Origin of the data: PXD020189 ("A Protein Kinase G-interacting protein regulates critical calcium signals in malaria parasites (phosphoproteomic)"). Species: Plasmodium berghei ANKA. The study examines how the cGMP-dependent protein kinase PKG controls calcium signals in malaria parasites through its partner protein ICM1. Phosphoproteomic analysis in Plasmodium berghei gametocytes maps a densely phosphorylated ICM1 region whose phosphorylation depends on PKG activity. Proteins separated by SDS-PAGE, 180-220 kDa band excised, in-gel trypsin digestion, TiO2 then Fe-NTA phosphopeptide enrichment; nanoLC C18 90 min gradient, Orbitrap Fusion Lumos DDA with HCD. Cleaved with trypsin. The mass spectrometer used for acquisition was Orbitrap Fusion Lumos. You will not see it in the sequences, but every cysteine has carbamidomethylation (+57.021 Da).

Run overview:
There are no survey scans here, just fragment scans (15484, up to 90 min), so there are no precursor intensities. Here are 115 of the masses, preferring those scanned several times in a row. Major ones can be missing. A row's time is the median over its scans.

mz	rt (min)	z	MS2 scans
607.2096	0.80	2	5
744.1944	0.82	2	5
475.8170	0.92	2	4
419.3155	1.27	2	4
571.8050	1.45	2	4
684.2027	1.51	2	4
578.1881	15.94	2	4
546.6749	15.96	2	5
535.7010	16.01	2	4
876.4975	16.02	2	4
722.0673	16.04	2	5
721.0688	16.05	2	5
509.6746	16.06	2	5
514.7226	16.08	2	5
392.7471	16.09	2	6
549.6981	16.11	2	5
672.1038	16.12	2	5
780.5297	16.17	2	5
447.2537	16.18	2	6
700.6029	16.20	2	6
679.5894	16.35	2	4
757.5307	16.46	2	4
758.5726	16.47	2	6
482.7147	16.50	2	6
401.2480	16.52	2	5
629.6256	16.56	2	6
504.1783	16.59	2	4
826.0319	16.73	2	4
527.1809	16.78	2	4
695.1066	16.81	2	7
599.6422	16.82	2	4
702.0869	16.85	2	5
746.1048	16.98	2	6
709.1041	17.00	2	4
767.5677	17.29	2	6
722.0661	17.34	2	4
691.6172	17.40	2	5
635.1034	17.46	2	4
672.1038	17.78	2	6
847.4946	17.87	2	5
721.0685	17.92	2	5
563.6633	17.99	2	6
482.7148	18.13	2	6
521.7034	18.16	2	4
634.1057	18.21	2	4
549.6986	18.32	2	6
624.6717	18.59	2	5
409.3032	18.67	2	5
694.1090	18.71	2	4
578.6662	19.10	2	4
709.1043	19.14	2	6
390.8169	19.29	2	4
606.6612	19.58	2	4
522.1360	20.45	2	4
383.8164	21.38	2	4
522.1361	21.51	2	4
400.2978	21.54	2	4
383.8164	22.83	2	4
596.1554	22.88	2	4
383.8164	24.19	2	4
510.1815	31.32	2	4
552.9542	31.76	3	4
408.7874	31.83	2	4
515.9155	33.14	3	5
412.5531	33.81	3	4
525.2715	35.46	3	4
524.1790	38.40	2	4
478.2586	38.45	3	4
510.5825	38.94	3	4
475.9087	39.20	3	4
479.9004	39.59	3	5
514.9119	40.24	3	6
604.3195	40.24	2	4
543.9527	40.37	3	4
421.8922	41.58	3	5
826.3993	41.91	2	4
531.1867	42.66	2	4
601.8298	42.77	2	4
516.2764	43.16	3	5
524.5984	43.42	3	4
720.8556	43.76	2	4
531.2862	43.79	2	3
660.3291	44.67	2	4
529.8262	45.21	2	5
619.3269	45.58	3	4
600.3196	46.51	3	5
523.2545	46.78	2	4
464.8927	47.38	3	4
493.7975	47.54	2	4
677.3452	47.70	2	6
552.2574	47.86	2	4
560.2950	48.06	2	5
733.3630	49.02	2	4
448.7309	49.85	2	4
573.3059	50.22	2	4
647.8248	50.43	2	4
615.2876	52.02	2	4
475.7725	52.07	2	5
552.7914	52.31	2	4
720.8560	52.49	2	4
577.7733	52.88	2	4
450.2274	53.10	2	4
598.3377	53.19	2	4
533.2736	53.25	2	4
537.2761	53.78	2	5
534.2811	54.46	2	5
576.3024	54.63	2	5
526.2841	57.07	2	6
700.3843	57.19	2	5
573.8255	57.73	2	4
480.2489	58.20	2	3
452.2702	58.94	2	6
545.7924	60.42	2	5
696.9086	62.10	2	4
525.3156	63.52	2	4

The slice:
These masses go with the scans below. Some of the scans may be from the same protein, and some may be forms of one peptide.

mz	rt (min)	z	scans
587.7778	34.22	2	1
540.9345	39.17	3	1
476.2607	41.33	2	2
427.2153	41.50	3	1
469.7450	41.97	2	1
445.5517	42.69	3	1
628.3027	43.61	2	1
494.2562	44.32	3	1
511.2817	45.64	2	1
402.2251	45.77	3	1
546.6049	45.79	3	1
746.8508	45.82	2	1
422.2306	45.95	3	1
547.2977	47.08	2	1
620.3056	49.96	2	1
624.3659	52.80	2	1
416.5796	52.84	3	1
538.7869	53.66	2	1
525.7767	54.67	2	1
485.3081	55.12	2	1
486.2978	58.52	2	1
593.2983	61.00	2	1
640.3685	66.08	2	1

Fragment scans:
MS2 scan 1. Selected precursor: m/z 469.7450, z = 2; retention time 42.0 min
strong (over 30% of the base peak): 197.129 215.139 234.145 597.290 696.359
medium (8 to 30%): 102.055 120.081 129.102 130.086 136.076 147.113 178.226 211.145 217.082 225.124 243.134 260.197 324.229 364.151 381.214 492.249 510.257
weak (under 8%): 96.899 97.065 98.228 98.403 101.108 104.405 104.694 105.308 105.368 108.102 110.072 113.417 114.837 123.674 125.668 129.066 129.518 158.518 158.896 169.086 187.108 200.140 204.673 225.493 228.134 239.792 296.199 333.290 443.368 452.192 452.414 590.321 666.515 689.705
Assignment: EIVSEFSK (99%)
Peak annotations: imm. K (101.108), a1 (102.055), imm. F (120.081), y1-18 (129.102), y1-17 (130.086), y1 (147.113), int(VS) (187.108), a2 (215.139), int(SE) (217.082), b2-18 (225.124), y2 (234.145), b2 (243.134), int(SEF) (364.151), y3 (381.214), y4-18 (492.249), y4 (510.257), y5 (597.290), y6 (696.359)

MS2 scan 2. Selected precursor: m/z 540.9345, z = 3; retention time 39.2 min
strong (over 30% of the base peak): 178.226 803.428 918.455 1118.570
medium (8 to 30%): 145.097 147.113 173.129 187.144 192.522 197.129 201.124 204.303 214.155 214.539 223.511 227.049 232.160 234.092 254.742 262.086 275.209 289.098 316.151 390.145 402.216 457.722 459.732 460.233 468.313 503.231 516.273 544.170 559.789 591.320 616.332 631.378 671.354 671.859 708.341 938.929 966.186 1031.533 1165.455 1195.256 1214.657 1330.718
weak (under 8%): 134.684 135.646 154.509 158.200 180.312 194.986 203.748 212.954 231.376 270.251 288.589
Assignment: TCQISIDGDNEIKK (99%)
Peak annotations: y1 (147.113), int(IS-28) (173.129), int(IS) (201.124), a2 (234.092), b2 (262.086), y2 (275.209), int(CQ) (289.098), int(SID) (316.151), b3 (390.145), y7(2+) (402.216), y8(2+) (459.732), b4 (503.231), y9(2+) (516.273), y10(2+) (559.789), y11(2+) (616.332), y5 (631.378), y12-18(2+) (671.354), y12-18(2+) iso1 (671.859), y7 (803.428), y8 (918.455), y9 (1031.533), y10 (1118.570)

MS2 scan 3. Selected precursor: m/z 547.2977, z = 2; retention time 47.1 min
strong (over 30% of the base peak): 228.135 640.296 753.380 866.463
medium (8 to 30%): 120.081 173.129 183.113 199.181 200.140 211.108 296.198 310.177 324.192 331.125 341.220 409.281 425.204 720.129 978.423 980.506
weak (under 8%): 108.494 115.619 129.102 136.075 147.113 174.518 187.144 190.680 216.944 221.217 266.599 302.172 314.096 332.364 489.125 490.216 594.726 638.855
Assignment: INIISQDYK (99%)
Peak annotations: y1-18 (129.102), imm. Y (136.075), y1 (147.113), a2 (200.140), b2-17 (211.108), b2 (228.135), y2 (310.177), b3-17 (324.192), int(SQD) (331.125), b3 (341.220), y3 (425.204), y5 (640.296), y6 (753.380), y7 (866.463), y8 (980.506)

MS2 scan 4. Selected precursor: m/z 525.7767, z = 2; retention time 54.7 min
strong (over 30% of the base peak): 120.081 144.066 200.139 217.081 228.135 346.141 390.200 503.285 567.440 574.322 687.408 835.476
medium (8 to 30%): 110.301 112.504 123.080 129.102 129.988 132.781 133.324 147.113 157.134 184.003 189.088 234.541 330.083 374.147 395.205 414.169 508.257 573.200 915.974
Assignment: DTFLALNEK (99%)
Peak annotations: imm. F (120.081), y1-18 (129.102), y1 (147.113), a2 (189.088), int(LN-28) (200.139), b2 (217.081), int(LN) (228.135), b3-18 (346.141), y3 (390.200), y4 (503.285), y5 (574.322), y6 (687.408)

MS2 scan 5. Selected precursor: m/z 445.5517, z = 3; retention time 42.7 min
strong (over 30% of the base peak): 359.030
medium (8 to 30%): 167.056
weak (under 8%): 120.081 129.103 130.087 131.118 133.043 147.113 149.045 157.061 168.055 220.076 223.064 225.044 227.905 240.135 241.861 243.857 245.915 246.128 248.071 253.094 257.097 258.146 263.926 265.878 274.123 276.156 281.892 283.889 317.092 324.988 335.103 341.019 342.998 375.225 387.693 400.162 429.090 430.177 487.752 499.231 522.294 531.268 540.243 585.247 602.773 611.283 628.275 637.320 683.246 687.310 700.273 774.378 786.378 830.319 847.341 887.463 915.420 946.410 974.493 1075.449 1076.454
Assignment: ICSSIHDFVEK (99%)
Peak annotations: imm. F (120.081), y1-18 (129.103), y1-17 (130.087), imm. C(cam) (133.043), y1 (147.113), a2 (246.128), y2-18 (258.146), b2 (274.123), y2 (276.156), int(CSS-18) (317.092), int(CSS) (335.103), y3 (375.225), y6(2+) (387.693), int(HDF) (400.162), b4-18 (430.177), y8(2+) (487.752), int(HDFV) (499.231), y4 (522.294), y9(2+) (531.268), y10-17(2+) (602.773), y10(2+) (611.283), y5 (637.320), y6 (774.378), y7 (887.463), y8 (974.493)

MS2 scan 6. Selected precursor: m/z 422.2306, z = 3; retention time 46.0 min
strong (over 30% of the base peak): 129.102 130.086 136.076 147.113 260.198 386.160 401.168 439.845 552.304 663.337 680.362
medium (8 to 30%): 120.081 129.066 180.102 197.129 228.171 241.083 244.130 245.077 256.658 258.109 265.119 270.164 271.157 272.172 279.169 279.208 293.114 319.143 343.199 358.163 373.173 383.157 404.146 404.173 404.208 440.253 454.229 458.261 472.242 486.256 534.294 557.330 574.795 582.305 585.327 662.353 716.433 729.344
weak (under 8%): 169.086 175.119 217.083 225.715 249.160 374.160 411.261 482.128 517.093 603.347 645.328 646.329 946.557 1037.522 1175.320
Assignment: VKDEIQEYLK (99%)
Peak annotations: y1-18 (129.102), y1-17 (130.086), imm. Y (136.076), y1 (147.113), int(DE-28) (217.083), b2 (228.171), int(KD) (244.130), int(DE) (245.077), int(QE) (258.109), y2 (260.198), int(EY-28) (265.119), int(EY) (293.114), b3 (343.199), int(DEI) (358.163), int(KDE) (373.173), b4-18 (454.229), b4 (472.242), int(KDEI) (486.256), y4-18 (534.294), y4 (552.304), a5 (557.330), y9-17(2+) (574.795), b5 (585.327), y5-18 (662.353), y5-17 (663.337), y5 (680.362), y8 (1037.522)

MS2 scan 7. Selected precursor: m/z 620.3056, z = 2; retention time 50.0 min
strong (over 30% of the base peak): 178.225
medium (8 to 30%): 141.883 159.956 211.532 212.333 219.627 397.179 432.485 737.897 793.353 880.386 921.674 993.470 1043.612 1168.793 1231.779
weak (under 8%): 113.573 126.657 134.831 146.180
Assignment: VFLSPSTDSMR (90%)
Peak annotations: y7(2+) (397.179), y7 (793.353), y8 (880.386), y9 (993.470)

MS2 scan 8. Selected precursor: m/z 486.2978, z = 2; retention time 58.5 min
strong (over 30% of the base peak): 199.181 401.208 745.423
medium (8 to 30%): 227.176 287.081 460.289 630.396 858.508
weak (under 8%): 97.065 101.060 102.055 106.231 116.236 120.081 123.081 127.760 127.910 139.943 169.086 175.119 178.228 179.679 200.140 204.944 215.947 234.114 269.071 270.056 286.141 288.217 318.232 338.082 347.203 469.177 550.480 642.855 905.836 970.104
Assignment: ILDGILATR (99%)
Peak annotations: y1 (175.119), a2 (199.181), b2 (227.176), int(LDG) (286.141), y3 (347.203), y4 (460.289), y6 (630.396), y7 (745.423), y8 (858.508)

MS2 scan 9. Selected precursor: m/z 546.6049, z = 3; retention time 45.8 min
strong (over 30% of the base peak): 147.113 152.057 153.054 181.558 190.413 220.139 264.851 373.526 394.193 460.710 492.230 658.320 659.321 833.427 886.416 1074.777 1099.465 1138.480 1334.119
Assignment: EREDKFDILDTEK (90%)
Peak annotations: y1 (147.113), b6-18(2+) (394.193), b7(2+) (460.710), y4 (492.230), b5 (658.320), y7 (833.427)

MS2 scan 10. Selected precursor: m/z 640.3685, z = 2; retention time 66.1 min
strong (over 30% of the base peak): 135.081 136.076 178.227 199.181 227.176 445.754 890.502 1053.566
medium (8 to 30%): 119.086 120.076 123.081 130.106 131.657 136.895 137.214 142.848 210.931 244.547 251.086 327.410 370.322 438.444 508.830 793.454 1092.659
Assignment: LIYPYALGLEK (90%)
Peak annotations: imm. Y (136.076), a2 (199.181), b2 (227.176), y8(2+) (445.754), y7 (793.454), y8 (890.502), y9 (1053.566)

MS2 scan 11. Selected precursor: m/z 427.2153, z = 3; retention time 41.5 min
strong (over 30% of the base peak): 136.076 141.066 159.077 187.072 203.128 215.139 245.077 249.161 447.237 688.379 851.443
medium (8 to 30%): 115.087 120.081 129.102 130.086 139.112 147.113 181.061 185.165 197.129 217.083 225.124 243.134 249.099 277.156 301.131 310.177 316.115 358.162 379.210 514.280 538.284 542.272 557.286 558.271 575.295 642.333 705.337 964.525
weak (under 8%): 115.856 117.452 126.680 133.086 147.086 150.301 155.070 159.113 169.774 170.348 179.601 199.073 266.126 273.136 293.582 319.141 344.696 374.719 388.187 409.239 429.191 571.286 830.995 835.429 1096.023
Assignment: ADELYLQHYK (99%)
Peak annotations: y1-18 (129.102), y1-17 (130.086), imm. Y (136.076), y1 (147.113), a2 (159.077), b2 (187.072), int(EL-28) (215.139), int(DE-28) (217.083), int(EL-18) (225.124), int(EL) (243.134), int(DE) (245.077), int(LY-28) (249.161), int(QH) (266.126), int(HY-28) (273.136), int(LY) (277.156), int(HY) (301.131), y2 (310.177), b3 (316.115), y5(2+) (344.696), int(DEL) (358.162), int(LQH) (379.210), int(QHY) (429.191), y3 (447.237), y8-18(2+) (538.284), int(YLQH) (542.272), y4-18 (557.286), y4-17 (558.271), y4 (575.295), y5 (688.379), y6 (851.443), y7 (964.525)

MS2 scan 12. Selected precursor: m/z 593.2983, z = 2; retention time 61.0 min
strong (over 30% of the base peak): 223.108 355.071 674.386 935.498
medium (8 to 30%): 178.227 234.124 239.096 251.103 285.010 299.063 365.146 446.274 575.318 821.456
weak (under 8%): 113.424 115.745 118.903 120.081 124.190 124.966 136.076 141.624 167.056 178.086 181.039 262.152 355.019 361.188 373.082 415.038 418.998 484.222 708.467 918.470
Assignment: SYNFVEALSR (99%)
Peak annotations: imm. F (120.081), imm. Y (136.076), a2 (223.108), b2 (251.103), y2 (262.152), int(NFV) (361.188), b3 (365.146), y4 (446.274), y5 (575.318), y6 (674.386), y7 (821.456), y8-17 (918.470), y8 (935.498)

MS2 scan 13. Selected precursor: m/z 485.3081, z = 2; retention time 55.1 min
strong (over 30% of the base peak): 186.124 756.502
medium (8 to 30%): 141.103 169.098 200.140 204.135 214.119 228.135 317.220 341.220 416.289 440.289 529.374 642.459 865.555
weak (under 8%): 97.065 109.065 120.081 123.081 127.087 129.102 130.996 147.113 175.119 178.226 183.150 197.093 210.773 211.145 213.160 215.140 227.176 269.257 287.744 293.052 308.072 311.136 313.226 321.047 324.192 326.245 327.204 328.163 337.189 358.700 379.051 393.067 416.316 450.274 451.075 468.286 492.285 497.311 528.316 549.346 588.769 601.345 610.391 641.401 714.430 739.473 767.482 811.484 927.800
Assignment: NVNIIVIGK (99%)
Peak annotations: y1-18 (129.102), y1 (147.113), a2 (186.124), b2-17 (197.093), y2 (204.135), int(IV) (213.160), b2 (214.119), int(II) (227.176), int(NI) (228.135), b3-17 (311.136), y3 (317.220), int(IIV) (326.245), int(VNI) (327.204), b3 (328.163), int(NII) (341.220), y4 (416.289), int(VNII) (440.289), y5 (529.374), y6 (642.459), y7-17 (739.473), y7 (756.502)
Likely co-fragmented peptide: KANTLIPLQNALR (3+), giving y1 (175.119), b2 (200.140), b5 (528.316), y5 (601.345), b6 (641.401), y6 (714.430), y7 (811.484)

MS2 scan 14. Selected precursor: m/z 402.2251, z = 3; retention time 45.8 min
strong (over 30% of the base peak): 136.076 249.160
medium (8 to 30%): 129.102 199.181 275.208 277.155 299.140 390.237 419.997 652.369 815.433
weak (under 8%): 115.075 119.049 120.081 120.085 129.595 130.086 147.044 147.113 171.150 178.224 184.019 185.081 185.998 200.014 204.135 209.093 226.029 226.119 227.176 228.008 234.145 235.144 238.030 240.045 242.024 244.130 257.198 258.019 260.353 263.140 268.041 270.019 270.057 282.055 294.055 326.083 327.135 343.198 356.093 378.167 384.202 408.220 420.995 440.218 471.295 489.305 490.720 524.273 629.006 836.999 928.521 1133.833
Assignment: YIIYYVDKK (99%)
Peak annotations: y1-18 (129.102), y2-17(2+) (129.595), y1-17 (130.086), imm. Y (136.076), y1 (147.113), int(II-28) (199.181), int(II) (227.176), int(YV-28) (235.144), int(DK) (244.130), a2 (249.160), y2-18 (257.198), int(YV) (263.140), y2 (275.208), b2 (277.155), int(YY-28) (299.140), int(YY) (327.135), int(VDK) (343.198), int(YVD) (378.167), b3 (390.237), y6(2+) (408.220), int(IYY) (440.218), y4-18 (471.295), y4 (489.305), y5 (652.369), b6 (815.433), y7 (928.521)

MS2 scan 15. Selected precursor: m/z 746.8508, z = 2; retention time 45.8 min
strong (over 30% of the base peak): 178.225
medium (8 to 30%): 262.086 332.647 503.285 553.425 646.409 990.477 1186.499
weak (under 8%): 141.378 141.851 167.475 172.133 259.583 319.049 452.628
Compared with scan 2, this peptide measures about 128.09 Da lighter. Recurring here: that scan's b2. Moved by the same mass: that scan's y5 to 503.285 (y4 here), y10 to 990.477 (y9 here).
Assignment: TCQISIDGDNEIK (90%)
Peak annotations: b2 (262.086), y4 (503.285), y9 (990.477)

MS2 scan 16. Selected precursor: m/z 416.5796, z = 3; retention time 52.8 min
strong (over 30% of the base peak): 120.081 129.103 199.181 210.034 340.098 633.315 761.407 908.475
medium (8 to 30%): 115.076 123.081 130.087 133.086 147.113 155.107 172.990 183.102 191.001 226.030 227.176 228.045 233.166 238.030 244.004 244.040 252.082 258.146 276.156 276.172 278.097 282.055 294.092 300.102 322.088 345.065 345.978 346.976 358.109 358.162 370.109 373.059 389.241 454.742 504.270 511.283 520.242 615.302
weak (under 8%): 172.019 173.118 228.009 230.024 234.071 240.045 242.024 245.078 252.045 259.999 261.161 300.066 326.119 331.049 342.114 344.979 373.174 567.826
Assignment: ILIFKEDIEK (99%)
Peak annotations: imm. F (120.081), y1-18 (129.103), y1-17 (130.087), y1 (147.113), a2 (199.181), b2 (227.176), int(IF-28) (233.166), int(ED) (245.078), y2-18 (258.146), int(IF) (261.161), y2 (276.156), int(FK) (276.172), int(EDI) (358.162), int(KED) (373.174), y3 (389.241), y7(2+) (454.742), y4 (504.270), y8(2+) (511.283), int(FKED) (520.242), y9(2+) (567.826), y5-18 (615.302), y5 (633.315), y6 (761.407), y7 (908.475)

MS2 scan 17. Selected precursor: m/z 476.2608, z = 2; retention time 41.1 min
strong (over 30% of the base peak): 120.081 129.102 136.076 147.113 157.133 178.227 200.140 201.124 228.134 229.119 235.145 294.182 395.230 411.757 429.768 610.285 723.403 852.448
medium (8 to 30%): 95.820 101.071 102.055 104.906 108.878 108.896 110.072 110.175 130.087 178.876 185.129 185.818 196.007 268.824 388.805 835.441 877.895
Assignment: VESQITFK (99%)
Peak annotations: imm. Q (101.071), imm. E (102.055), imm. F (120.081), y1-18 (129.102), y1-17 (130.087), y1 (147.113), a2 (201.124), b2 (229.119), y2 (294.182), y3 (395.230), y6 (723.403), y7 (852.448)

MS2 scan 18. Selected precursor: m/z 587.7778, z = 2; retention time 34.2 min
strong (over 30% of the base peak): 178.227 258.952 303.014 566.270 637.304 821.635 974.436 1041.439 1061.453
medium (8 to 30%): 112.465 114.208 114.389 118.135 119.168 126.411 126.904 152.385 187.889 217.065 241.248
Assignment: LSSSYAGYGNR (90%)
Peak annotations: y5 (566.270), y6 (637.304), y9 (974.436), y10 (1061.453)

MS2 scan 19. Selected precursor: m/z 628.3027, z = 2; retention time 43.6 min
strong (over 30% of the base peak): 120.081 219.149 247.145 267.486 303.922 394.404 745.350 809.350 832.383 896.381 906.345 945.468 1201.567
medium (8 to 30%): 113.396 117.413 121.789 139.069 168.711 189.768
Assignment: VFLSPSTDSM(ox)R (90%)
Peak annotations: imm. F (120.081), a2 (219.149), b2 (247.145), y7-64 (745.350), y7 (809.350), y8-64 (832.383), y8 (896.381), y9-64 (945.468)

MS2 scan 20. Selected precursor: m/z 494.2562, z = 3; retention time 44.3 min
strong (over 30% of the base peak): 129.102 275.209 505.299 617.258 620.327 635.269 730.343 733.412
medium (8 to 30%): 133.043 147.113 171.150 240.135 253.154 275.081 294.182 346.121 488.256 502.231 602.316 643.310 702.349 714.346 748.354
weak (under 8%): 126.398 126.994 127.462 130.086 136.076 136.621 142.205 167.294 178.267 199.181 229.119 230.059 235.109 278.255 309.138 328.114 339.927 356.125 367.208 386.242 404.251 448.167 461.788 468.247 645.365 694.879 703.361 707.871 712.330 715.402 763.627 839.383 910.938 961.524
Assignment: EDKFDILDTEKK (99%)
Peak annotations: y1-18 (129.102), y1-17 (130.086), y1 (147.113), int(DI) (229.119), y4(2+) (253.154), y2 (275.209), y6(2+) (367.208), y3-18 (386.242), y3 (404.251), precursor-18(3+) (488.256), b4-18 (502.231), y4 (505.299), y5-18 (602.316), b5-18 (617.258), y5 (620.327), b5 (635.269), y6-18 (715.402), b6-18 (730.343), y6 (733.412), b6 (748.354), y8 (961.524)

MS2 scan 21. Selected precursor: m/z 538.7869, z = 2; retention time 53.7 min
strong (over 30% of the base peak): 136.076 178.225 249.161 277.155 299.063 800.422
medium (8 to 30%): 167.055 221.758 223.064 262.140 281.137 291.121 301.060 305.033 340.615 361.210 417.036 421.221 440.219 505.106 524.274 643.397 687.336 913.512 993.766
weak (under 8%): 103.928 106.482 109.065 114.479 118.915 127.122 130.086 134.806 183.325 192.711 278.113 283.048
Relative to scan 14, the neutral mass is about 128.09 Da lighter. Recurring here: scan 14's b2. Moved by the same mass: scan 14's y4 to 361.210 (y3 here), y5 to 524.274 (y4 here), y7 to 800.422 (y6 here).
Assignment: YIIYYVDK (99%)
Peak annotations: y1-17 (130.086), imm. Y (136.076), a2 (249.161), y2 (262.140), b2 (277.155), y3 (361.210), int(IYY) (440.219), y4 (524.274), y5 (687.336), y6 (800.422), y7 (913.512)

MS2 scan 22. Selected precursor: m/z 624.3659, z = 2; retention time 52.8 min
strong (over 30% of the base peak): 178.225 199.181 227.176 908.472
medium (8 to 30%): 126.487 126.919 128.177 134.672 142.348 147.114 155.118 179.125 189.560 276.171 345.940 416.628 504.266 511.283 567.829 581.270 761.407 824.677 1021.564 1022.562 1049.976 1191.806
The same neutral mass as scan 16, in a different charge state and at about the same time. The peaks in common include that scan's b2, y1, y4, y6, y7, y8(2+) and y9(2+).
Assignment: ILIFKEDIEK (99%)
Peak annotations: y1 (147.114), a2 (199.181), b2 (227.176), int(FK) (276.171), y4 (504.266), y8(2+) (511.283), y9(2+) (567.829), y6 (761.407), y7 (908.472), y8 (1021.564), y8 iso1 (1022.562)

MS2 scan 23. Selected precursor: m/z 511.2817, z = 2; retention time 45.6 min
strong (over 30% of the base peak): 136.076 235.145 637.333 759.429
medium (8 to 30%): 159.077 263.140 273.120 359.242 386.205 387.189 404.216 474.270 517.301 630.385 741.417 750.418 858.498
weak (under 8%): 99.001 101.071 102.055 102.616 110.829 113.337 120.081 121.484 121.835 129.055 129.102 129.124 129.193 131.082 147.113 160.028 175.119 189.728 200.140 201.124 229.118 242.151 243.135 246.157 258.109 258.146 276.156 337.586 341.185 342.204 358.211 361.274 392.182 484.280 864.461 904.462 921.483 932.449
Assignment: YVELIQEK (99%)
Peak annotations: imm. Q (101.071), imm. E (102.055), y1-18 (129.102), imm. Y (136.076), y1 (147.113), int(VE-28) (201.124), int(VE) (229.118), a2 (235.145), int(IQ) (242.151), int(EL) (243.135), int(QE) (258.109), y2-18 (258.146), b2 (263.140), y2 (276.156), int(VEL) (342.204), y3-18 (386.205), y3-17 (387.189), b3 (392.182), y3 (404.216), int(ELIQ) (484.280), y4 (517.301), y5 (630.385), y6-18 (741.417), y6 (759.429), y7 (858.498)
Likely co-fragmented peptide: TGNIYDIAR (2+), giving b2 (159.077), y1 (175.119), y2 (246.157), b3 (273.120), y3 (359.242), y4 (474.270), y5 (637.333), y6 (750.418), y7 (864.461), y8 (921.483)

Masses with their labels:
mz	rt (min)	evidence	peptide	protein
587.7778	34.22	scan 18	LSSSYAGYGNR	Dynein heavy chain, putative (A0A509ADV1)
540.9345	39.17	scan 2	TCQISIDGDNEIKK	Dynein heavy chain, putative (A0A509ADV1)
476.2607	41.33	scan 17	VESQITFK	Dynein heavy chain, putative (A0A509ADV1)
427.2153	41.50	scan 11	ADELYLQHYK	Dynein heavy chain, putative (A0A509ADV1)
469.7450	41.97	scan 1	EIVSEFSK	Dynein heavy chain, putative (A0A509ADV1)
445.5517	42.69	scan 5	ICSSIHDFVEK	Dynein heavy chain, putative (A0A509ADV1)
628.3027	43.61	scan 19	VFLSPSTDSM(ox)R	Dynein heavy chain, putative (A0A509ADV1)
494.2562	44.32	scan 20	EDKFDILDTEKK	Dynein heavy chain, putative (A0A509ADV1)
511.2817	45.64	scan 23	YVELIQEK	Dynein heavy chain, putative (A0A509ADV1)
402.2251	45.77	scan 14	YIIYYVDKK	Dynein heavy chain, putative (A0A509ADV1)
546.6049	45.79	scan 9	EREDKFDILDTEK	Dynein heavy chain, putative (A0A509ADV1)
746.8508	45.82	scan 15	TCQISIDGDNEIK	Dynein heavy chain, putative (A0A509ADV1)
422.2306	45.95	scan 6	VKDEIQEYLK	Dynein heavy chain, putative (A0A509ADV1)
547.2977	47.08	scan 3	INIISQDYK	Dynein heavy chain, putative (A0A509ADV1)
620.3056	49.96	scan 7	VFLSPSTDSMR	Dynein heavy chain, putative (A0A509ADV1)
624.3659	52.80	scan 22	ILIFKEDIEK	Dynein heavy chain, putative (A0A509ADV1)
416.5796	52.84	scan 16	ILIFKEDIEK	Dynein heavy chain, putative (A0A509ADV1)
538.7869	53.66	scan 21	YIIYYVDK	Dynein heavy chain, putative (A0A509ADV1)
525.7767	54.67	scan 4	DTFLALNEK	Dynein heavy chain, putative (A0A509ADV1)
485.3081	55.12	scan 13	NVNIIVIGK	Dynein heavy chain, putative (A0A509ADV1)
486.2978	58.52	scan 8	ILDGILATR	Dynein heavy chain, putative (A0A509ADV1)
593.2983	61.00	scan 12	SYNFVEALSR	Dynein heavy chain, putative (A0A509ADV1)
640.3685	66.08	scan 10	LIYPYALGLEK	Dynein heavy chain, putative (A0A509ADV1)

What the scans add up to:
- Scans 1, 2, 3, 4, 5, 6, 7, 8, 9, 10, 11, 12, 13, 14, 15, 16, 17, 18, 19, 20, 21, 22 and 23: 21 peptides of Dynein heavy chain, putative (PBANKA_0214000, A0A509ADV1). These scans cover residues 47-55, 116-124, 216-226, 441-450, 598-605, 807-817, 907-938, 950-958, 1038-1048, 1103-1111, 1168-1181, 1207-1214, 1220-1229, 1274-1284, 1399-1407 and 1499-1508 of its 5058 residues.